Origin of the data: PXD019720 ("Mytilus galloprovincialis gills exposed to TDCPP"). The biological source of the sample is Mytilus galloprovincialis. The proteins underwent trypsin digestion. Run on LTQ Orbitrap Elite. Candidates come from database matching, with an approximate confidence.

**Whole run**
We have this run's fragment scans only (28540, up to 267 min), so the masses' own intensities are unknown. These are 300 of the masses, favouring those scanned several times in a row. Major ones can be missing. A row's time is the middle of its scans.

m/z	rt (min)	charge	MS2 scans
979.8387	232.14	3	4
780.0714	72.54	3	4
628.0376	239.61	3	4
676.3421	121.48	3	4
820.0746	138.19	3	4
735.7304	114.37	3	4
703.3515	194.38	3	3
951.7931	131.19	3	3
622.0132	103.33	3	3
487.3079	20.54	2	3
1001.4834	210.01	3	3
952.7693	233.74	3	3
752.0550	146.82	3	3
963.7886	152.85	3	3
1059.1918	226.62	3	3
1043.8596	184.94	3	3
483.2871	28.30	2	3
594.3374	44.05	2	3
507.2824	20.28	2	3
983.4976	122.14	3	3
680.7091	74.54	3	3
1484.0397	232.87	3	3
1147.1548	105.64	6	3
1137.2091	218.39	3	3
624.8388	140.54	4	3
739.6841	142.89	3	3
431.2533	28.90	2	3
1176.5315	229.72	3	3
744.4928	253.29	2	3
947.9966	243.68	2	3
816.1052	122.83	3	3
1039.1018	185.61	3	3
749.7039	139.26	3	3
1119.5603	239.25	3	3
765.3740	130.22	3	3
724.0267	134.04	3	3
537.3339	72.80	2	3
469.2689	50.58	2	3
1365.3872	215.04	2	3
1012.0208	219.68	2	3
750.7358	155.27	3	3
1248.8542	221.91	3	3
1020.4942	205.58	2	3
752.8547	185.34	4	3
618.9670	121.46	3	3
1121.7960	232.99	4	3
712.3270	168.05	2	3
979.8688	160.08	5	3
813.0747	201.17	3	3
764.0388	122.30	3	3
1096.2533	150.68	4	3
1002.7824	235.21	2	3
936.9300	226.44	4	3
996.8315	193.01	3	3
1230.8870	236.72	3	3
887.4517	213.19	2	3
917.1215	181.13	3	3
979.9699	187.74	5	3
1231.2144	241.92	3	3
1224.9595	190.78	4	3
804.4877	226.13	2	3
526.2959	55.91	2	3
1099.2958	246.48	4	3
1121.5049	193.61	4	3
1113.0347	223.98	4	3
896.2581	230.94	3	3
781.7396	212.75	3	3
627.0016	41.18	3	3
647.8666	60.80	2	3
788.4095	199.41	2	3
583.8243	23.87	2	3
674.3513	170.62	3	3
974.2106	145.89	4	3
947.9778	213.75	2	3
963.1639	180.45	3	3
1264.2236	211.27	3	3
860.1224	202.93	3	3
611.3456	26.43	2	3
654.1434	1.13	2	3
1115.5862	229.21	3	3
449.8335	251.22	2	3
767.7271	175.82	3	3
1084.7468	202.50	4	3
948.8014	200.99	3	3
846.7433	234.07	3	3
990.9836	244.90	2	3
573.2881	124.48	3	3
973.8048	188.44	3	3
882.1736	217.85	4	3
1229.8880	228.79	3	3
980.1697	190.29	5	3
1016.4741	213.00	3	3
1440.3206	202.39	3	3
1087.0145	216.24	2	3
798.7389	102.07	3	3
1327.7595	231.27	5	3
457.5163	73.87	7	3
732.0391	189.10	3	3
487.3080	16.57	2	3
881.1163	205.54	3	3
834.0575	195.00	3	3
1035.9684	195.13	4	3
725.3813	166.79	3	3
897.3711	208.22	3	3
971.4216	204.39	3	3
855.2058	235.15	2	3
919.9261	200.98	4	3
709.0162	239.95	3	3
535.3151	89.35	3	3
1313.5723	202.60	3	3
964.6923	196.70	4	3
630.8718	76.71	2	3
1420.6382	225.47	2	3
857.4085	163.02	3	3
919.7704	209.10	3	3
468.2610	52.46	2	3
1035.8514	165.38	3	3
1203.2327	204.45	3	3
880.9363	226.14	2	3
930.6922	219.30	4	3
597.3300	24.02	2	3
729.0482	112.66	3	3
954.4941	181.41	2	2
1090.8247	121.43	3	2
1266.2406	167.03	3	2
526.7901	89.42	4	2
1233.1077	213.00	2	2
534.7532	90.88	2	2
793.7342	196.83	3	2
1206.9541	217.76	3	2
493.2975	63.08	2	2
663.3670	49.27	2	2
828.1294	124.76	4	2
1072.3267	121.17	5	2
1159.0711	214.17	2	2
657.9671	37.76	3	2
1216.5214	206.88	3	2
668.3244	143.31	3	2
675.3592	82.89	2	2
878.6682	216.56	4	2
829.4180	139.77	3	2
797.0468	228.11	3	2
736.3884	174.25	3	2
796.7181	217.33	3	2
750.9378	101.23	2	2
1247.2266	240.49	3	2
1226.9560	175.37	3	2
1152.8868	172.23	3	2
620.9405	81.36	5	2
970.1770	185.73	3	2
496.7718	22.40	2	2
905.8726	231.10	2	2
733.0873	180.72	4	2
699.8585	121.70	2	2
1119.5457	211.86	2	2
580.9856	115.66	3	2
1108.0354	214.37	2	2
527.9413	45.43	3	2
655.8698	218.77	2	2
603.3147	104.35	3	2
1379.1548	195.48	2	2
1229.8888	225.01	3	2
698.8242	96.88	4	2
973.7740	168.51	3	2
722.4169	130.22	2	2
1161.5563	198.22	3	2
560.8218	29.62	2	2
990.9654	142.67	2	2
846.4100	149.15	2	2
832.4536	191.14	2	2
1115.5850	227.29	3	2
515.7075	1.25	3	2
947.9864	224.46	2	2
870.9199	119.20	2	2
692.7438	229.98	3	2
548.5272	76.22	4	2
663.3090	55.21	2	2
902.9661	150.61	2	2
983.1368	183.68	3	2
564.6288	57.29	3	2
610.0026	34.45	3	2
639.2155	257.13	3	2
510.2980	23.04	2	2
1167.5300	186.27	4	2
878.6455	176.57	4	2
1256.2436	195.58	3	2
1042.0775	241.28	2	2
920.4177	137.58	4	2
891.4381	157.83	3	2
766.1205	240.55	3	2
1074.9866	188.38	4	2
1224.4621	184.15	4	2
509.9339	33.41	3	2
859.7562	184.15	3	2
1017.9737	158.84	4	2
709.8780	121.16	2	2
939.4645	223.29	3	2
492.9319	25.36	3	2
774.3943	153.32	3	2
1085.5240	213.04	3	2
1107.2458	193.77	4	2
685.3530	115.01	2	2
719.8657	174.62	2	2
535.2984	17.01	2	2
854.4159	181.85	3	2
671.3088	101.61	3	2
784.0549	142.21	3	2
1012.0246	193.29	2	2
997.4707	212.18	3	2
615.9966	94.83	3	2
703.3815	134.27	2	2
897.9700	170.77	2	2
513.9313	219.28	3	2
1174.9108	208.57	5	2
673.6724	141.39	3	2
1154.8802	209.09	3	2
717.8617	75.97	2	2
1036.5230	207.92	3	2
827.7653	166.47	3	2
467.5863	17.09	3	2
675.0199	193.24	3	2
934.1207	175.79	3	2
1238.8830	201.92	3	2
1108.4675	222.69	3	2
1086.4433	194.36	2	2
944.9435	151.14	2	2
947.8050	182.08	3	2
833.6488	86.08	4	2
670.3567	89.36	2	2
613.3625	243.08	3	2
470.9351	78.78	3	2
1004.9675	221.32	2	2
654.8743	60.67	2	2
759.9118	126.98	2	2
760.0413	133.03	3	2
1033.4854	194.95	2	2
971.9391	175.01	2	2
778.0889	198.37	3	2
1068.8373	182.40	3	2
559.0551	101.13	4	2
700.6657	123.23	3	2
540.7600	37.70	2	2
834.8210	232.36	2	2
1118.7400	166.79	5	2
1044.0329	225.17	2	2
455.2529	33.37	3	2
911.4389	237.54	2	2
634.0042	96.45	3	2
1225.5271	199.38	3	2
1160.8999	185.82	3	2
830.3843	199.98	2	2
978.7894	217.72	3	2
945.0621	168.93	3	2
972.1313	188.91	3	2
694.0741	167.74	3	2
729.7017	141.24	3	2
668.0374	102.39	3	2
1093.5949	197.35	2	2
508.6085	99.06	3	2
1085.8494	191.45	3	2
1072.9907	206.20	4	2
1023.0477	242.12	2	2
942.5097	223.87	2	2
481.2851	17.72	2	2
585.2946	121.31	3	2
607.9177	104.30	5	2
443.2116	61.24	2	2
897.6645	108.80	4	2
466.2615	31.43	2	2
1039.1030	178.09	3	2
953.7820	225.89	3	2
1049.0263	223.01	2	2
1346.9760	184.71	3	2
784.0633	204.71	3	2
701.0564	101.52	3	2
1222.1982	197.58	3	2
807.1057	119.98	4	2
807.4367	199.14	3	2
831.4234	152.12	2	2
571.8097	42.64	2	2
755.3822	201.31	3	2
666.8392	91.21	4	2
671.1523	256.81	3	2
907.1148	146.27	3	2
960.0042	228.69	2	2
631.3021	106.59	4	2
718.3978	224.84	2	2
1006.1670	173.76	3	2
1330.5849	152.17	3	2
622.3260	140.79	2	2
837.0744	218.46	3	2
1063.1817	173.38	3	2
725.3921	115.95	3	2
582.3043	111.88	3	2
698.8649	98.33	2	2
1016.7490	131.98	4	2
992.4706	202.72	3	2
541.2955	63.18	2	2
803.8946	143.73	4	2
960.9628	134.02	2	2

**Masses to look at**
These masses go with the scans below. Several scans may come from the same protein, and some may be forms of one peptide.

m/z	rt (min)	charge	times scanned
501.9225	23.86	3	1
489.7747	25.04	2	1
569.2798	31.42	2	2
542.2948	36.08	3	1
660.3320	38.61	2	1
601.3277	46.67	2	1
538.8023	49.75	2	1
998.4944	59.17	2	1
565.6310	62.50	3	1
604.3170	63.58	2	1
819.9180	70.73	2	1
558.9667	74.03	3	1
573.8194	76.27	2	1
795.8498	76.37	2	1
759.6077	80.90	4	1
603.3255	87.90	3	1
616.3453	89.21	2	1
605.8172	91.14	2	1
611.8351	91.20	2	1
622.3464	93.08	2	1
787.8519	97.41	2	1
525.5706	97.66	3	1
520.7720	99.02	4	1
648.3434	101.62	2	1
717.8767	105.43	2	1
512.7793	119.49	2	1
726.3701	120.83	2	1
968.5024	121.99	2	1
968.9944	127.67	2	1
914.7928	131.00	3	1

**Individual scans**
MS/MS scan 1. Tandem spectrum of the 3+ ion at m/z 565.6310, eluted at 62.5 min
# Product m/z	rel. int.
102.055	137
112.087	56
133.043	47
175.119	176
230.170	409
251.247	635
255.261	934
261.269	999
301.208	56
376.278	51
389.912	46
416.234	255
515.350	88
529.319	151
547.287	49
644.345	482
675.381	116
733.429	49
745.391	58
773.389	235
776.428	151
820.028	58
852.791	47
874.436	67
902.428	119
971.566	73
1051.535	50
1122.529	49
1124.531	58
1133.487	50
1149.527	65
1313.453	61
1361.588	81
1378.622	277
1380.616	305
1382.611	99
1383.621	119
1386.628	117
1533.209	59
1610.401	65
Top hit: [TMT6plex]-ADLDEETC[Carbamidomethyl]K[TMT6plex]R
P(correct): 99%
Alternative assignments: none close
Annotation:
- Imm-E, 102.055
- Imm-R-NH3, 112.087
- Imm-C(cam), 133.043
- y1, 175.119
- cleaved tag, 230.170
- b1, 301.208
- b2, 416.234
- y2-NH3, 515.350
- b3, 529.319
- b4, 644.345
- y3-NH3, 675.381
- a5, 745.391
- b5, 773.389
- y4-NH3, 776.428
- a6, 874.436
- b6, 902.428
- y6, 1051.535

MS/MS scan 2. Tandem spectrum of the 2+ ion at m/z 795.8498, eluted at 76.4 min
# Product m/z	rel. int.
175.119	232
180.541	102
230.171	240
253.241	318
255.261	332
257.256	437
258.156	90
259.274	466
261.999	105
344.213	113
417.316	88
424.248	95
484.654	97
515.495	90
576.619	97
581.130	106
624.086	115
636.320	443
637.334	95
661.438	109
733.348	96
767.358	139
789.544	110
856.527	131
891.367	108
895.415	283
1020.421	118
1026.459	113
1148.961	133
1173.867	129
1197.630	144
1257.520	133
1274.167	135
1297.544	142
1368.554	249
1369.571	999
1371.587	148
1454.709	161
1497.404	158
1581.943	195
Top hit: [TMT6plex]-NYEMQMNEM[Oxidation]R
P(correct): 95%
Alternative assignments: [TMT6plex]-NYEMQM[Oxidation]NEMR (confidence 5%)
These differ only in where the modification sits.
Annotation (top candidate):
- y1, 175.119
- cleaved tag, 230.171
- y2-CH4SO, 258.156
- b1, 344.213
- b3, 636.320
- b4, 767.358
- b5, 895.415
- y8-CH4SO, 1020.421
- b6, 1026.459

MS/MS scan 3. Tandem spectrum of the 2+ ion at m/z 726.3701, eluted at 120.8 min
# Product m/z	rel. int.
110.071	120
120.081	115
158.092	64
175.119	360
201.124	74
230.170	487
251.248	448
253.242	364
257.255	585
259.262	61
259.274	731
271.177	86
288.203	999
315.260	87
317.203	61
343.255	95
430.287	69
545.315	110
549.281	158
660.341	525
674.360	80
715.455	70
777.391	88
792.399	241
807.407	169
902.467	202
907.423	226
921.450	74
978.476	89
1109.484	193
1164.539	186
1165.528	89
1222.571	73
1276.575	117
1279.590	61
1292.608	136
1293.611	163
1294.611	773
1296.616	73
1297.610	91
Top hit: [TMT6plex]-LSDDFNGADLR
P(correct): 99%
Alternative assignments: none close
Annotation:
- Imm-F, 120.081
- y1-NH3, 158.092
- y1, 175.119
- cleaved tag, 230.170
- y2-NH3, 271.177
- y2, 288.203
- a1, 315.260
- b1, 343.255
- b2, 430.287
- b3, 545.315
- b4, 660.341
- y7, 792.399
- b5, 807.407
- y8, 907.423
- b6, 921.450
- b7, 978.476
- y10, 1109.484
- b9, 1164.539

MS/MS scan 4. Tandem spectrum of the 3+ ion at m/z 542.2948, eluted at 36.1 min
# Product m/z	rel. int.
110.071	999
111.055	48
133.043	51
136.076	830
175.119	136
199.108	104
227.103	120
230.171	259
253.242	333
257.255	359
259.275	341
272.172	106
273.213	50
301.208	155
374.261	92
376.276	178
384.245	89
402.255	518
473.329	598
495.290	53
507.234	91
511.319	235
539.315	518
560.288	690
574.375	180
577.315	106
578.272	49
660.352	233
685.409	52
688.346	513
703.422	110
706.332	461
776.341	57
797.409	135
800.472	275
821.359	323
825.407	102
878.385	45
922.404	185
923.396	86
Top hit: [TMT6plex]-NTDQHPETPK[TMT6plex]
P(correct): 99%
Alternative assignments: none close
Annotation:
- Imm-H, 110.071
- cleaved tag, 230.171
- y1, 376.276
- y2, 473.329
- b3, 560.288
- y3, 574.375
- a4, 660.352
- y4-H2O, 685.409
- b4, 688.346
- y4, 703.422
- a5, 797.409
- y5, 800.472
- b5, 825.407

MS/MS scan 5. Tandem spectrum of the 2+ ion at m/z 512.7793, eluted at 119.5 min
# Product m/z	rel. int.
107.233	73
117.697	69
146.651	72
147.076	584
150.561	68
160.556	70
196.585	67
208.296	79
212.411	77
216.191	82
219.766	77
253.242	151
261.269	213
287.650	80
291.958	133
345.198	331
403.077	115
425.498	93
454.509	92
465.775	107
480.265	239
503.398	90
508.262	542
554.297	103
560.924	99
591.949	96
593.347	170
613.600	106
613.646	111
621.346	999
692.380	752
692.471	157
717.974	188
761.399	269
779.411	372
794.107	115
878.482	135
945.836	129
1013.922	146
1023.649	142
Top hit: [TMT6plex]-DYLASVQ
P(correct): 98%
Alternative assignments: none close
Annotation:
- y1, 147.076
- b1, 345.198
- a2, 480.265
- b2, 508.262
- a3, 593.347
- b3, 621.346
- b4, 692.380
- b5-H2O, 761.399
- b5, 779.411
- b6, 878.482

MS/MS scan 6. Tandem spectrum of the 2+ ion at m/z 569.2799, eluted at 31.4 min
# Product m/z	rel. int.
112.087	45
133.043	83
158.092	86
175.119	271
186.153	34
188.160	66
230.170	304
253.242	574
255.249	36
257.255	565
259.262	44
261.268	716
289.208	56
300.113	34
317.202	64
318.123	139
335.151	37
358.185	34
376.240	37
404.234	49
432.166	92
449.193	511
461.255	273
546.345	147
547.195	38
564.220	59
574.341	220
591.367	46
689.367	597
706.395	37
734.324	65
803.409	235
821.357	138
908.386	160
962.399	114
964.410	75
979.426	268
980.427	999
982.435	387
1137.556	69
Top hit: [TMT6plex]-SSGLDNC[Carbamidomethyl]R
P(correct): 99%
Alternative assignments: none close
Annotation:
- Imm-R-NH3, 112.087
- Imm-C(cam), 133.043
- y1-NH3, 158.092
- y1, 175.119
- cleaved tag, 230.170
- a1, 289.208
- b1, 317.202
- y2-NH3, 318.123
- y2, 335.151
- a2, 376.240
- b2, 404.234
- y3-NH3, 432.166
- y3, 449.193
- b3, 461.255
- a4, 546.345
- y4-NH3, 547.195
- y4, 564.220
- b4, 574.341
- b5, 689.367
- y6, 734.324
- b6, 803.409
- y7, 821.357
- prec, 1137.556

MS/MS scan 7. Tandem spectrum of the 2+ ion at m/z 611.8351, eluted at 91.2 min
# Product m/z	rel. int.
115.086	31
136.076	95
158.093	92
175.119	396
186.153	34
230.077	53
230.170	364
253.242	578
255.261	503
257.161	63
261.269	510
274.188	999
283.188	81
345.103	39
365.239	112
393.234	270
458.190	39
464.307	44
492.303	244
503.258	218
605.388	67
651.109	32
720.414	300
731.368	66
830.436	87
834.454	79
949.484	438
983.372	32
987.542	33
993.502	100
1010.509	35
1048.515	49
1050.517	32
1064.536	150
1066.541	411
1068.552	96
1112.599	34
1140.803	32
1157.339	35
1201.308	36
Top hit: [TMT6plex]-YVLDNDVR
P(correct): 99%
Alternative assignments: none close
Annotation:
- Imm-Y, 136.076
- y1-NH3, 158.093
- y1, 175.119
- internal DN, 230.077
- cleaved tag, 230.170
- y2-NH3, 257.161
- y2, 274.188
- internal DND, 345.103
- a1, 365.239
- b1, 393.234
- internal LDND, 458.190
- a2, 464.307
- b2, 492.303
- y4, 503.258
- b3, 605.388
- b4, 720.414
- y6, 731.368
- y7, 830.436
- b5, 834.454
- b6, 949.484

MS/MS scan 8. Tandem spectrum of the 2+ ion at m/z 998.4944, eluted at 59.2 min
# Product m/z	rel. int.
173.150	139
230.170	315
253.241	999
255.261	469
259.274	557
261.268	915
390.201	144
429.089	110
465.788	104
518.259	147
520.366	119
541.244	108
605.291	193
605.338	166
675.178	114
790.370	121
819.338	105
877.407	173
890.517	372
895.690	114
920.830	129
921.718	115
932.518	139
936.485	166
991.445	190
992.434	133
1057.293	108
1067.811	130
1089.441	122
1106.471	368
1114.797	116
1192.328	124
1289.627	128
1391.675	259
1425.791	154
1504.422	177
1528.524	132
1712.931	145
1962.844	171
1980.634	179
Top hit: [TMT6plex]-C[Carbamidomethyl]QSGQSNN[Deamidated]GELQSK[TMT6plex]
P(correct): 90%
Alternative assignments: none close
Annotation:
- cleaved tag, 230.170
- b1, 390.201
- b2, 518.259
- b3, 605.291
- b5, 790.370
- b6, 877.407
- y6, 890.517
- b7, 991.445
- b8-NH3, 1089.441
- b8, 1106.471

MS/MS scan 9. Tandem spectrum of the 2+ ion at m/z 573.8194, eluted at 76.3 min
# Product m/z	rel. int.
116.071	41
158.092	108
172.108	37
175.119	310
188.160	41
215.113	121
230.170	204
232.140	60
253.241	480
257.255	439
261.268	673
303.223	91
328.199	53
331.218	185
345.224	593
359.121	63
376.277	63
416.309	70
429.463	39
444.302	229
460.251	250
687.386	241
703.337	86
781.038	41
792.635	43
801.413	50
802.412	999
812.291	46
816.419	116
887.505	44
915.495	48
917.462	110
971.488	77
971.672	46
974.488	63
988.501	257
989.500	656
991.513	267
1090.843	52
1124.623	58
Top hit: [TMT6plex]-TLQDDIGR
P(correct): 99%
Alternative assignments: none close
Annotation:
- y1-NH3, 158.092
- y1, 175.119
- y2-NH3, 215.113
- cleaved tag, 230.170
- y2, 232.140
- a1, 303.223
- y3-NH3, 328.199
- b1, 331.218
- y3, 345.224
- internal QDD, 359.121
- a2, 416.309
- b2, 444.302
- y4, 460.251
- b4, 687.386
- y6, 703.337
- b5, 802.412
- y7, 816.419
- a6, 887.505
- b6, 915.495

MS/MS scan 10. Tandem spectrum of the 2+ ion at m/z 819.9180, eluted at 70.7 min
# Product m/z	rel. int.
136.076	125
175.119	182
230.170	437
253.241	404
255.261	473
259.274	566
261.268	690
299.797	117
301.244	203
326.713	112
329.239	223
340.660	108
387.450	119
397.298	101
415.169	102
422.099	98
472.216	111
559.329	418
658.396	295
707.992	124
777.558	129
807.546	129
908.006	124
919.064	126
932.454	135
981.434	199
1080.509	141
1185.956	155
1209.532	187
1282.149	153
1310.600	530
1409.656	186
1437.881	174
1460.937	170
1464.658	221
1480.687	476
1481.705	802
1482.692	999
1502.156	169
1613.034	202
Top hit: [TMT6plex]-VTEVYSNQNAER
P(correct): 90%
Alternative assignments: none close
Annotation:
- Imm-Y, 136.076
- y1, 175.119
- cleaved tag, 230.170
- a1, 301.244
- b1, 329.239
- y4-NH3, 472.216
- b3, 559.329
- b4, 658.396
- y8, 981.434
- y9, 1080.509
- y10, 1209.532
- y11, 1310.600

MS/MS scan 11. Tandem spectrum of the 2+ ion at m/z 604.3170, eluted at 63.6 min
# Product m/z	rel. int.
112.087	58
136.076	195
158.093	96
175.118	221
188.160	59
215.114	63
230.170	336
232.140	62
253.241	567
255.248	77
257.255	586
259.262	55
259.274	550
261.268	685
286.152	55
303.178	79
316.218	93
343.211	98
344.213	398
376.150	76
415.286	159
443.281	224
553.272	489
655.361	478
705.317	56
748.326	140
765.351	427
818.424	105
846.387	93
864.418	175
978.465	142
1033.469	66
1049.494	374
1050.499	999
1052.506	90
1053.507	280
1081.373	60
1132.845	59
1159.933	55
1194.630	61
Top hit: [TMT6plex]-NVPDYSAGR
P(correct): 99%
Alternative assignments: none close
Annotation:
- Imm-R-NH3, 112.087
- Imm-Y, 136.076
- y1-NH3, 158.093
- y1, 175.118
- y2-NH3, 215.114
- cleaved tag, 230.170
- y2, 232.140
- y3-NH3, 286.152
- y3, 303.178
- a1, 316.218
- b1, 344.213
- internal PDY, 376.150
- a2, 415.286
- b2, 443.281
- y5, 553.272
- b4, 655.361
- y7-NH3, 748.326
- y7, 765.351
- b5, 818.424
- y8, 864.418

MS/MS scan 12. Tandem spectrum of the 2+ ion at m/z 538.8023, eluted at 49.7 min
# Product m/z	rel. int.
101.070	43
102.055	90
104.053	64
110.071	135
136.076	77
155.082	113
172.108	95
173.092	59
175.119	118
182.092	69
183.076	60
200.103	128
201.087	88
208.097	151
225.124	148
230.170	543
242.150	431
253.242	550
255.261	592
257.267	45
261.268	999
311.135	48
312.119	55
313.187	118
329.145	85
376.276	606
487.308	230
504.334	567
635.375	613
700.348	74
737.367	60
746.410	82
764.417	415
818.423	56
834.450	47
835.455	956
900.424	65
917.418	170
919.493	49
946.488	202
Top hit: IQAEMQK[TMT6plex]
P(correct): 99%
Alternative assignments: none close
Annotation:
- Imm-Q, 101.070
- Imm-E, 102.055
- Imm-M, 104.053
- internal QA-CO, 172.108
- internal AE-CO, 173.092
- internal AE-H2O, 183.076
- internal QA, 200.103
- internal AE, 201.087
- b2-NH3, 225.124
- cleaved tag, 230.170
- b2, 242.150
- internal QAE-H2O, 311.135
- b3, 313.187
- internal QAE, 329.145
- y1, 376.276
- y2-NH3, 487.308
- y2, 504.334
- y3, 635.375
- y4-H2O, 746.410
- y4, 764.417
- y5-NH3, 818.423
- y5, 835.455
- y6-NH3, 946.488

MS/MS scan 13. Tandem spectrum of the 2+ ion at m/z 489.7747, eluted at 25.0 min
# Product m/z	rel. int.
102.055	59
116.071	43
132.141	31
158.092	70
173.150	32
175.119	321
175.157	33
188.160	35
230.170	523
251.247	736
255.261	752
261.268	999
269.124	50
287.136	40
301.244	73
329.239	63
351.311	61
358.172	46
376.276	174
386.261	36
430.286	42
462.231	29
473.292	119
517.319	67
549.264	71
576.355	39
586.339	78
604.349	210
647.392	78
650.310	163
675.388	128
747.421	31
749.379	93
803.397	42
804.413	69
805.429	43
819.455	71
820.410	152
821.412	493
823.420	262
Top hit: [TMT6plex]-VTSSAER
P(correct): 99%
Alternative assignments: none close
Annotation:
- Imm-E, 102.055
- y1-NH3, 158.092
- y1, 175.119
- cleaved tag, 230.170
- y2-NH3, 287.136
- a1, 301.244
- b1, 329.239
- y3-NH3, 358.172
- b2, 430.286
- y4, 462.231
- b3, 517.319
- y5, 549.264
- a4, 576.355
- b4-H2O, 586.339
- b4, 604.349
- a5, 647.392
- y6, 650.310
- b5, 675.388

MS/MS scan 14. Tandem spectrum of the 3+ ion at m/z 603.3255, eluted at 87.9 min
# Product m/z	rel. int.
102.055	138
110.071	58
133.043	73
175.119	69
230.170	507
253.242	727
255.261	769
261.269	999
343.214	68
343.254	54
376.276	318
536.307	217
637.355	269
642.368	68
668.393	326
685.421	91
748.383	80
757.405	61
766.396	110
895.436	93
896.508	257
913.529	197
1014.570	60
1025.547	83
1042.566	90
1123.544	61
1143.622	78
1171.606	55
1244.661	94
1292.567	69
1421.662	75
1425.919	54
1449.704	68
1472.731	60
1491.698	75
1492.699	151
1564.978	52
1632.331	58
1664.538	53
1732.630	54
Top hit: [TMT6plex]-IRADLDEETC[Carbamidomethyl]K[TMT6plex]
P(correct): 99%
Alternative assignments: none close
Annotation:
- Imm-E, 102.055
- Imm-C(cam), 133.043
- cleaved tag, 230.170
- b4^2+, 343.214
- b1, 343.254
- y1, 376.276
- y2, 536.307
- y3, 637.355
- b4-NH3, 668.393
- b4, 685.421
- y4-H2O, 748.383
- y4, 766.396
- y5, 895.436
- b6-NH3, 896.508
- b6, 913.529
- b7-NH3, 1025.547
- b7, 1042.566
- y7, 1123.544
- a8, 1143.622
- b8, 1171.606

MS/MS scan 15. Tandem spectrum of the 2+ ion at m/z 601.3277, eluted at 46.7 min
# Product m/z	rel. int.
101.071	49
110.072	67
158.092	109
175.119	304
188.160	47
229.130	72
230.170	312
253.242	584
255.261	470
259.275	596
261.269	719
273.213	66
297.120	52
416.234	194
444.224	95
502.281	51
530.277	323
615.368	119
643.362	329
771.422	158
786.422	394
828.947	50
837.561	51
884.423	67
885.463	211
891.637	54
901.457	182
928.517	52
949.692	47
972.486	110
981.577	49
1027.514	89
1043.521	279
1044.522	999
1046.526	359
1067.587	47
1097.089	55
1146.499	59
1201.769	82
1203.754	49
Top hit: [TMT6plex]-ADNLQNAAR
P(correct): 99%
Alternative assignments: none close
Annotation:
- Imm-Q, 101.071
- y1-NH3, 158.092
- y1, 175.119
- y2-NH3, 229.130
- cleaved tag, 230.170
- a1, 273.213
- b2, 416.234
- a3, 502.281
- b3, 530.277
- a4, 615.368
- b4, 643.362
- b5, 771.422
- y7, 786.422
- y8-NH3, 884.423
- b6, 885.463
- y8, 901.457

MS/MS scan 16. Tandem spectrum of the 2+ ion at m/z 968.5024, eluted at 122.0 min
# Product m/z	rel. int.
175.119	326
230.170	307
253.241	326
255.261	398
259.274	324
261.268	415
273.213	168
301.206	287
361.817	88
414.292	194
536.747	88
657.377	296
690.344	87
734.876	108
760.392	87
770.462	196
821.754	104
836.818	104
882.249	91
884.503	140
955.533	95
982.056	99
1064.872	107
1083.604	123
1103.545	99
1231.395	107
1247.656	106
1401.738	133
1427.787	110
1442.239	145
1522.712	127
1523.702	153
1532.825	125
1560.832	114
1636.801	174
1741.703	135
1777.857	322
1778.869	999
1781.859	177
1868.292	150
Top hit: [TMT6plex]-AINELNAQYATEVDR
P(correct): 99%
Alternative assignments: none close
Annotation:
- y1, 175.119
- cleaved tag, 230.170
- a1, 273.213
- b1, 301.206
- b2, 414.292
- b4, 657.377
- y6, 690.344
- b5, 770.462
- b6, 884.503
- b7, 955.533
- b8, 1083.604
- b11-NH3, 1401.738
- y13, 1522.712

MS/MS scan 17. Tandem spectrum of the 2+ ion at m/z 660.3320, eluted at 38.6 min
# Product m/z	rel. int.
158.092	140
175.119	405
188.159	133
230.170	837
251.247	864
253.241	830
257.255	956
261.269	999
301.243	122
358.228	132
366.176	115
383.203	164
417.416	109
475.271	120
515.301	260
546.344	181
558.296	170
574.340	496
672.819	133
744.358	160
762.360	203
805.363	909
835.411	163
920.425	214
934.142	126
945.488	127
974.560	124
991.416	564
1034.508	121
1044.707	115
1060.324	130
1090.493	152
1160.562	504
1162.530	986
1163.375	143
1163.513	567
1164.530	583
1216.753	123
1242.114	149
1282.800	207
Top hit: [TMT6plex]-VADSC[Carbamidomethyl]TGPQR
P(correct): 99%
Alternative assignments: none close
Annotation:
- y1-NH3, 158.092
- y1, 175.119
- cleaved tag, 230.170
- a1, 301.243
- y3-NH3, 383.203
- b3, 515.301
- y5, 558.296
- b5-H2O, 744.358
- b5, 762.360
- y7, 805.363
- b7, 920.425
- y9, 991.416

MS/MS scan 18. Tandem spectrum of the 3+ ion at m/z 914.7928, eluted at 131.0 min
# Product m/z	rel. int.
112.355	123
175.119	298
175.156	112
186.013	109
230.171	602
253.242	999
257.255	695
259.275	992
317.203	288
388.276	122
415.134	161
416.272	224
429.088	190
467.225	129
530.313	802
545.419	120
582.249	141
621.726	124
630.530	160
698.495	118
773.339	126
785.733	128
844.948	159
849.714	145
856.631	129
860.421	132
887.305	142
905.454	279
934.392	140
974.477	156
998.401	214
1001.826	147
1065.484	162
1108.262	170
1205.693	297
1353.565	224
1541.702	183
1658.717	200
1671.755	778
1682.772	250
Top hit: [TMT6plex]-SVNPYDC[Carbamidomethyl]VEEDVK[TMT6plex]VTSSAER
P(correct): 90%
Alternative assignments: none close
Annotation:
- y1, 175.119
- cleaved tag, 230.171
- b1, 317.203
- a2, 388.276
- b2, 416.272
- b3, 530.313
- b6, 905.454
- b7, 1065.484
- y9, 1205.693

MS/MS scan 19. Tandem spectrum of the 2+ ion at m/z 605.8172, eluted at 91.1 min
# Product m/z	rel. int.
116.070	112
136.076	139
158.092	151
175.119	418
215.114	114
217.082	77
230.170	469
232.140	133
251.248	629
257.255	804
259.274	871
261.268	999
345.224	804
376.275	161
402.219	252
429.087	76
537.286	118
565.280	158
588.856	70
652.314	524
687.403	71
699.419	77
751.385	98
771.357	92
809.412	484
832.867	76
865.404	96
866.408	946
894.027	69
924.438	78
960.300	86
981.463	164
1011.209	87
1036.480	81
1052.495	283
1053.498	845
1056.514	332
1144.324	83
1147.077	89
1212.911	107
Top hit: [TMT6plex]-DGAYTEIGR
P(correct): 40%
Alternative assignments: [TMT6plex]-GDAYTEIGR (confidence 10%)
These differ by one swap of neighbours.
Annotation (top candidate):
- Imm-Y, 136.076
- y1-NH3, 158.092
- y1, 175.119
- y2-NH3, 215.114
- cleaved tag, 230.170
- y2, 232.140
- y3, 345.224
- b2, 402.219
- y7, 809.412
- b6, 866.408

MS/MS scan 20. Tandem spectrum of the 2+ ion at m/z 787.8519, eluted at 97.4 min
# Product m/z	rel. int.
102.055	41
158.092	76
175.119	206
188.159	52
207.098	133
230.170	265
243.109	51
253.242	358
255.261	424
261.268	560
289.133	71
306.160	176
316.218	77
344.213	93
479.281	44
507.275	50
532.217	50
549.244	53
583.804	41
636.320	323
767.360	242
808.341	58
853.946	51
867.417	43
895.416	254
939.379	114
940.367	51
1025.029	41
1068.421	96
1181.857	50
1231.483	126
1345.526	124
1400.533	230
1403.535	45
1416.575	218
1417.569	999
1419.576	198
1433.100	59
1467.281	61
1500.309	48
Compared with scan 2, this peptide measures about 16.00 Da lighter. Recurring here: scan 2's b1, b3, b4, b5 and y1.
Top hit: [TMT6plex]-NYEMQMNEMR
P(correct): 99%
Alternative assignments: none close
Annotation:
- Imm-E, 102.055
- y1-NH3, 158.092
- y1, 175.119
- cleaved tag, 230.170
- y2-NH3, 289.133
- y2, 306.160
- a1, 316.218
- b1, 344.213
- a2, 479.281
- b2, 507.275
- y4-NH3, 532.217
- y4, 549.244
- b3, 636.320
- b4, 767.360
- y6, 808.341
- a5, 867.417
- b5, 895.416
- y7, 939.379
- y8, 1068.421
- y9, 1231.483

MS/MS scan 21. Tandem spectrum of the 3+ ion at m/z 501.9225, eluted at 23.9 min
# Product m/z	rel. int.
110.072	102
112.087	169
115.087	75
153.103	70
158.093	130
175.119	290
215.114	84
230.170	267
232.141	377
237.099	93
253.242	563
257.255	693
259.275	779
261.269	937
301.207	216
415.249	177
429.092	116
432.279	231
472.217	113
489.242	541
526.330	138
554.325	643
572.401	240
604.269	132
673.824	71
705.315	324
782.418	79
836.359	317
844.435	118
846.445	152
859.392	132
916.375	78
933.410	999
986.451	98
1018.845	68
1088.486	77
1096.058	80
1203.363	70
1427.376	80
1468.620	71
Top hit: [TMT6plex]-ANRPMTDQEGR
P(correct): 99%
Alternative assignments: none close
Annotation:
- Imm-R-NH3, 112.087
- y1-NH3, 158.093
- y1, 175.119
- y2-NH3, 215.114
- cleaved tag, 230.170
- y2, 232.141
- b1, 301.207
- b2, 415.249
- y4-NH3, 472.217
- y4, 489.242
- b3-NH3, 554.325
- y5, 604.269
- y6, 705.315
- b5-NH3, 782.418
- y7, 836.359
- y8-NH3, 916.375
- y8, 933.410

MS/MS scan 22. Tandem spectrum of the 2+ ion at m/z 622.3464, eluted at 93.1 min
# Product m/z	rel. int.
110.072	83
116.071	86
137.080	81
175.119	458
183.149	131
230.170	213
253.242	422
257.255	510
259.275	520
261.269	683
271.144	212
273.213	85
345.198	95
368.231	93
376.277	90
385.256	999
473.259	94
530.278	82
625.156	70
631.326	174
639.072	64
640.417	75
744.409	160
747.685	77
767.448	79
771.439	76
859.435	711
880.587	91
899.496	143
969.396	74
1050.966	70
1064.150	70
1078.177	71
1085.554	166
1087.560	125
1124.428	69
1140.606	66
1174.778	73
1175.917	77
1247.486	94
Top hit: [TMT6plex]-DQGTLDPLR
P(correct): 99%
Alternative assignments: none close
Annotation:
- y1, 175.119
- cleaved tag, 230.170
- b1, 345.198
- y3-NH3, 368.231
- y3, 385.256
- b2, 473.259
- b3, 530.278
- b4, 631.326
- b5, 744.409
- y7, 771.439
- b6, 859.435
- y8, 899.496

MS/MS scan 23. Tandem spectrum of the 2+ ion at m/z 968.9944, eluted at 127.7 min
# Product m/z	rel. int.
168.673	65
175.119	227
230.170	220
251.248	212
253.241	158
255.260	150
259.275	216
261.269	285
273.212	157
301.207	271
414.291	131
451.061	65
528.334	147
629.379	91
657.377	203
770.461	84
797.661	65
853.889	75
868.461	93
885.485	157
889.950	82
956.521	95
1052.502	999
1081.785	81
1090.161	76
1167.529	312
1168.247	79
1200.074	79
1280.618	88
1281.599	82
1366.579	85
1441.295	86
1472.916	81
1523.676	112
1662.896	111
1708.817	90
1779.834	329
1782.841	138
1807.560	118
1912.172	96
Relative to scan 16, the neutral mass is about 0.98 Da heavier. Shared peaks include that scan's b1, b2, b4, b5 and y1. Shifted by that mass: scan 16's b6 to 885.485, b7 to 956.521.
Top hit: [TMT6plex]-AINELN[Deamidated]AQYATEVDR
P(correct): 99%
Alternative assignments: none close
Annotation:
- y1, 175.119
- cleaved tag, 230.170
- a1, 273.212
- b1, 301.207
- b2, 414.291
- b3, 528.334
- a4, 629.379
- b4, 657.377
- b5, 770.461
- b6-NH3, 868.461
- b6, 885.485
- b7, 956.521
- y9, 1052.502
- y10, 1167.529
- y11, 1280.618

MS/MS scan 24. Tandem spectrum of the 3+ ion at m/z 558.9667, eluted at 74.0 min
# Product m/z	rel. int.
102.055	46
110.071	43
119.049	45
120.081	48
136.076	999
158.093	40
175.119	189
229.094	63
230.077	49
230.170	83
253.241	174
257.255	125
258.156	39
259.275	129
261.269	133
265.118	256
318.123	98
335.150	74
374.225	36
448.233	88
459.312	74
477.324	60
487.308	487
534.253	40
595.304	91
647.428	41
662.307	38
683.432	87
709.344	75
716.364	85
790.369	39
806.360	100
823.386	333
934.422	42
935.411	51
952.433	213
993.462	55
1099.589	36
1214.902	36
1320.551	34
Top hit: [TMT6plex]-SGLPVTTQQEETR
P(correct): 99%
Alternative assignments: none close
Annotation:
- Imm-E, 102.055
- y1-NH3, 158.093
- y1, 175.119
- cleaved tag, 230.170
- y2-H2O, 258.156
- b2, 374.225
- a3, 459.312
- b3, 487.308
- y4, 534.253
- y5, 662.307
- b5, 683.432
- y6, 790.369

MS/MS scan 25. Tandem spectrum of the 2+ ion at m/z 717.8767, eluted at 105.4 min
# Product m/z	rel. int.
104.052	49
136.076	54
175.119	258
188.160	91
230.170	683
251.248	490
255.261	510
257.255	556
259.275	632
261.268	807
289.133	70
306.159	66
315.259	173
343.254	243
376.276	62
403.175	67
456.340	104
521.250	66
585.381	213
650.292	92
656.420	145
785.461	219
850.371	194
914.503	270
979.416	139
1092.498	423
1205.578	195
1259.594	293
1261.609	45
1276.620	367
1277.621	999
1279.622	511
Top hit: [TMT6plex]-LLEAEETNMR
P(correct): 99%
Alternative assignments: none close
Annotation:
- Imm-M, 104.052
- y1, 175.119
- cleaved tag, 230.170
- y2-NH3, 289.133
- y2, 306.159
- a1, 315.259
- b1, 343.254
- y3-NH3, 403.175
- b2, 456.340
- y4, 521.250
- b3, 585.381
- y5, 650.292
- b4, 656.420
- b5, 785.461
- y7, 850.371
- b6, 914.503
- y8, 979.416
- y9, 1092.498

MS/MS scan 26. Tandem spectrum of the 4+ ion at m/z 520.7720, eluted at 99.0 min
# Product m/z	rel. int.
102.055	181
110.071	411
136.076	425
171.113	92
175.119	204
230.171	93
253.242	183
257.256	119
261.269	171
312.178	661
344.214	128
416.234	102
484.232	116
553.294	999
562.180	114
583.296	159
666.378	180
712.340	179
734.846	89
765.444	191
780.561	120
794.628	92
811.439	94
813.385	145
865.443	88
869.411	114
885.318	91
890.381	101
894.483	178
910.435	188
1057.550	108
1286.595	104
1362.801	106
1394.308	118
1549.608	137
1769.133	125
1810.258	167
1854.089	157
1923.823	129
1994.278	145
Top hit: [TMT6plex]-EGHIVEYIPTEVGDHR
P(correct): 99%
Alternative assignments: none close
Annotation:
- Imm-E, 102.055
- Imm-H, 110.071
- Imm-Y, 136.076
- y1, 175.119
- cleaved tag, 230.171
- y2, 312.178
- b2, 416.234
- y4, 484.232
- b3, 553.294
- y5, 583.296
- b4, 666.378
- y6, 712.340
- b5, 765.444
- y7, 813.385
- b6, 894.483
- y8, 910.435
- b7, 1057.550

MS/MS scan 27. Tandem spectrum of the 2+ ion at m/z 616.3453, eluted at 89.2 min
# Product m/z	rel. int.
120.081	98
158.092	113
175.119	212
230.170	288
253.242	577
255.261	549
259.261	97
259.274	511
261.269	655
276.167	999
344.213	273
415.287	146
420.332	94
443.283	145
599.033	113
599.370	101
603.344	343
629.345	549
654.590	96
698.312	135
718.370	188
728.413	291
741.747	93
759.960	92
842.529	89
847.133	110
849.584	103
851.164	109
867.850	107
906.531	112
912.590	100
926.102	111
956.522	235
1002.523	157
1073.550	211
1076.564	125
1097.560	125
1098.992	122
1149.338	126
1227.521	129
Top hit: [TMT6plex]-NVAN[Deamidated]VLDTR
P(correct): 99%
Alternative assignments: none close
Annotation:
- y1-NH3, 158.092
- y1, 175.119
- cleaved tag, 230.170
- y2, 276.167
- b1, 344.213
- a2, 415.287
- b2, 443.283
- y5, 603.344
- b4, 629.345
- y6, 718.370
- b5, 728.413
- b7, 956.522

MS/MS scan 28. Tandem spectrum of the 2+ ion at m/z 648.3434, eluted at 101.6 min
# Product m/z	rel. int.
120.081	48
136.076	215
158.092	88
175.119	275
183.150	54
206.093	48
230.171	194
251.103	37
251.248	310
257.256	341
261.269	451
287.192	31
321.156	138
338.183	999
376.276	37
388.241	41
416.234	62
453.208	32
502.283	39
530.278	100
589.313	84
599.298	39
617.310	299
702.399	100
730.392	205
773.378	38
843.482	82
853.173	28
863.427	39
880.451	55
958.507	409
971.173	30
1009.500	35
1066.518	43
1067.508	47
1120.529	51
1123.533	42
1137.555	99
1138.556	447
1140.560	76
Top hit: [TMT6plex]-GENSLLDYR
P(correct): 99%
Alternative assignments: none close
Annotation:
- Imm-Y, 136.076
- y1-NH3, 158.092
- y1, 175.119
- cleaved tag, 230.171
- b1, 287.192
- y2-NH3, 321.156
- y2, 338.183
- a2, 388.241
- b2, 416.234
- y3, 453.208
- a3, 502.283
- b3, 530.278
- a4, 589.313
- b4-H2O, 599.298
- b4, 617.310
- a5, 702.399
- b5, 730.392
- b6, 843.482
- y7-NH3, 863.427
- y7, 880.451
- b7, 958.507
- y8, 1009.500

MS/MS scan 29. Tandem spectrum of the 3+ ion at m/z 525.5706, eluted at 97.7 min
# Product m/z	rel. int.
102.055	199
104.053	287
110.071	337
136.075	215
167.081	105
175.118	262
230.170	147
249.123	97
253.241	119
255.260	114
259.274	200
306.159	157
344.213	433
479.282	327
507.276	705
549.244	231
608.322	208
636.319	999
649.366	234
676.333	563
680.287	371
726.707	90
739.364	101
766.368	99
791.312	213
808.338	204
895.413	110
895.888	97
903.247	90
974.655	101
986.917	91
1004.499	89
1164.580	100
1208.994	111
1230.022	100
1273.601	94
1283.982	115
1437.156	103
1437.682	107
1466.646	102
Same neutral mass as scan 20, in a different charge state and at about the same time. Shared peaks include that scan's b1, b2, b3, b5, y1, y2, y4 and y6.
Top hit: [TMT6plex]-NYEMQMNEMR
P(correct): 99%
Alternative assignments: none close
Annotation:
- Imm-E, 102.055
- Imm-M, 104.053
- Imm-Y, 136.075
- y1, 175.118
- cleaved tag, 230.170
- y2, 306.159
- b1, 344.213
- a2, 479.282
- b2, 507.276
- y4, 549.244
- a3, 608.322
- b3, 636.319
- y5, 680.287
- y6-NH3, 791.312
- y6, 808.338
- b5, 895.413

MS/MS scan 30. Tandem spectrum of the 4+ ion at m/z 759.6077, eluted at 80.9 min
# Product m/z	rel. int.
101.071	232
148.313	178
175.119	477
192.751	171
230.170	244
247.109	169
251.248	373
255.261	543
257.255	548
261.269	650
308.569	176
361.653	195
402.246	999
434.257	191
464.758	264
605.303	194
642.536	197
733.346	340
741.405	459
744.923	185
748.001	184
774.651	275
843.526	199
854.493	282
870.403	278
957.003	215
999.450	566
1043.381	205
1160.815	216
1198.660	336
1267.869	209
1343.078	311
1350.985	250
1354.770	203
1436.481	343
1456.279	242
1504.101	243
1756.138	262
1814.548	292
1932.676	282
Top hit: [TMT6plex]-SRLDGLQAQYDDEC[Carbamidomethyl]REHESDVQR
P(correct): 90%
Alternative assignments: none close
Annotation:
- Imm-Q, 101.071
- y1, 175.119
- cleaved tag, 230.170
- y3, 402.246
- y6, 733.346
- b5-NH3, 741.405
- b6-NH3, 854.493
- y7, 870.403
- y8, 999.450
- b9, 1198.660

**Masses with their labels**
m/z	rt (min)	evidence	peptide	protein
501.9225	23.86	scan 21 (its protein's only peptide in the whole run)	[TMT6plex]-ANRPMTDQEGR	U5 small nuclear ribonucleoprotein 200 kDa helicase (A0A8B6CVL6) (rests on one peptide)
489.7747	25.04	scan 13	[TMT6plex]-VTSSAER	Sperm-associated antigen 8 (A0A8B6HUQ2)
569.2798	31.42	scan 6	[TMT6plex]-SSGLDNC[Carbamidomethyl]R	Filamin (A0A8B6DL76)
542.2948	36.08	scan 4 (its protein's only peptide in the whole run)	[TMT6plex]-NTDQHPETPK[TMT6plex]	Iron-binding zinc finger CDGSH type domain-containing protein (A0A8B6GLU3) (rests on one peptide)
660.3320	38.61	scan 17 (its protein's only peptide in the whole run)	[TMT6plex]-VADSC[Carbamidomethyl]TGPQR	Vinculin (A0A8B6BJ49) (rests on one peptide)
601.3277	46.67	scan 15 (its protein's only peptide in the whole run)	[TMT6plex]-ADNLQNAAR	omega-amidase (A0A8B6EJM8) (rests on one peptide)
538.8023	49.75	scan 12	IQAEMQK[TMT6plex]	Uncharacterized protein (A0A8B6HIV7)
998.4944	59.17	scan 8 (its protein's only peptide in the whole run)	[TMT6plex]-C[Carbamidomethyl]QSGQSNN[Deamidated]GELQSK[TMT6plex]	MgC1q11 (rests on one peptide)
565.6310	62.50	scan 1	[TMT6plex]-ADLDEETC[Carbamidomethyl]K[TMT6plex]R	Uncharacterized protein (A0A8B6HIV7)
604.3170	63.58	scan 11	[TMT6plex]-NVPDYSAGR	Signal peptidase complex subunit 3 (A0A8B6FDM2)
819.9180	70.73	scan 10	[TMT6plex]-VTEVYSNQNAER	Translation initiation factor 4E (A0A8B6BYL3)
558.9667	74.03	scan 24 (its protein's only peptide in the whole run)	[TMT6plex]-SGLPVTTQQEETR	calcium/calmodulin-dependent protein kinase (A0A8B6CT41) (rests on one peptide)
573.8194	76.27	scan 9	[TMT6plex]-TLQDDIGR	Uncharacterized protein (A0A8B6HIV7)
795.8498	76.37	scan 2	[TMT6plex]-NYEMQMNEM[Oxidation]R (site uncertain)	Uncharacterized protein (A0A8B6HIV7)
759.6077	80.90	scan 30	[TMT6plex]-SRLDGLQAQYDDEC[Carbamidomethyl]REHESDVQR	Uncharacterized protein (A0A8B6HIV7)
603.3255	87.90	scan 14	[TMT6plex]-IRADLDEETC[Carbamidomethyl]K[TMT6plex]	Uncharacterized protein (A0A8B6HIV7)
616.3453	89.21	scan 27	[TMT6plex]-NVAN[Deamidated]VLDTR	Uncharacterized protein (A0A8B6HIV7)
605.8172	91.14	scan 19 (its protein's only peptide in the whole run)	[TMT6plex]-DGAYTEIGR (only a guess)	Copper type II ascorbate-dependent monooxygenase C-terminal domain-containing protein (A0A3R5Q3I6), if the peptide is right (rests on one peptide)
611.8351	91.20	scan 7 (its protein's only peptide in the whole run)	[TMT6plex]-YVLDNDVR	Uncharacterized protein (A0A8B6D0V5) (rests on one peptide)
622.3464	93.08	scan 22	[TMT6plex]-DQGTLDPLR	Translation initiation factor 4E (A0A8B6BYL3)
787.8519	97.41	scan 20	[TMT6plex]-NYEMQMNEMR	Uncharacterized protein (A0A8B6HIV7)
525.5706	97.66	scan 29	[TMT6plex]-NYEMQMNEMR	Uncharacterized protein (A0A8B6HIV7)
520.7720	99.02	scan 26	[TMT6plex]-EGHIVEYIPTEVGDHR	Filamin (A0A8B6DL76)
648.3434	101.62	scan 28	[TMT6plex]-GENSLLDYR	Signal peptidase complex subunit 3 (A0A8B6FDM2)
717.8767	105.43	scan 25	[TMT6plex]-LLEAEETNMR	Uncharacterized protein (A0A8B6HIV7)
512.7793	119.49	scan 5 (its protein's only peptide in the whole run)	[TMT6plex]-DYLASVQ	Proteasome subunit alpha type-2 (A0A8B6EMV2) (rests on one peptide)
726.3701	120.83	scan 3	[TMT6plex]-LSDDFNGADLR	26S proteasome regulatory subunit T4 (A0A8B6G690)
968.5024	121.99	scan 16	[TMT6plex]-AINELNAQYATEVDR	Uncharacterized protein (A0A8B6HIV7)
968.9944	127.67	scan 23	[TMT6plex]-AINELN[Deamidated]AQYATEVDR	Uncharacterized protein (A0A8B6HIV7)
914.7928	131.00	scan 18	[TMT6plex]-SVNPYDC[Carbamidomethyl]VEEDVK[TMT6plex]VTSSAER	Sperm-associated antigen 8 (A0A8B6HUQ2)

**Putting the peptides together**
- Scans 1, 2, 9, 12, 14, 16, 20, 23, 25, 27, 29 and 30: 9 peptides of Uncharacterized protein (MGAL_10B077567, A0A8B6HIV7). These scans cover residues 70-78, 221-240, 291-322, 365-387 and 426-435 of its 590 residues.
- Scans 6 and 26: 2 peptides of Filamin (MGAL_10B000650, A0A8B6DL76). These scans cover residues 190-197 and 849-864 of its 2050 residues.
- Scans 10 and 22: 2 peptides of Translation initiation factor 4E (MGAL_10B077300, A0A8B6BYL3). These scans cover residues 452-463 and 557-565 of its 903 residues.
- Scans 11 and 28: 2 peptides of Signal peptidase complex subunit 3 (MGAL_10B076934, A0A8B6FDM2). These scans cover residues 50-58 and 113-121 of its 179 residues.
- Scans 13 and 18: 2 peptides of Sperm-associated antigen 8 (MGAL_10B089814, A0A8B6HUQ2). These scans cover residues 30-49 of its 204 residues.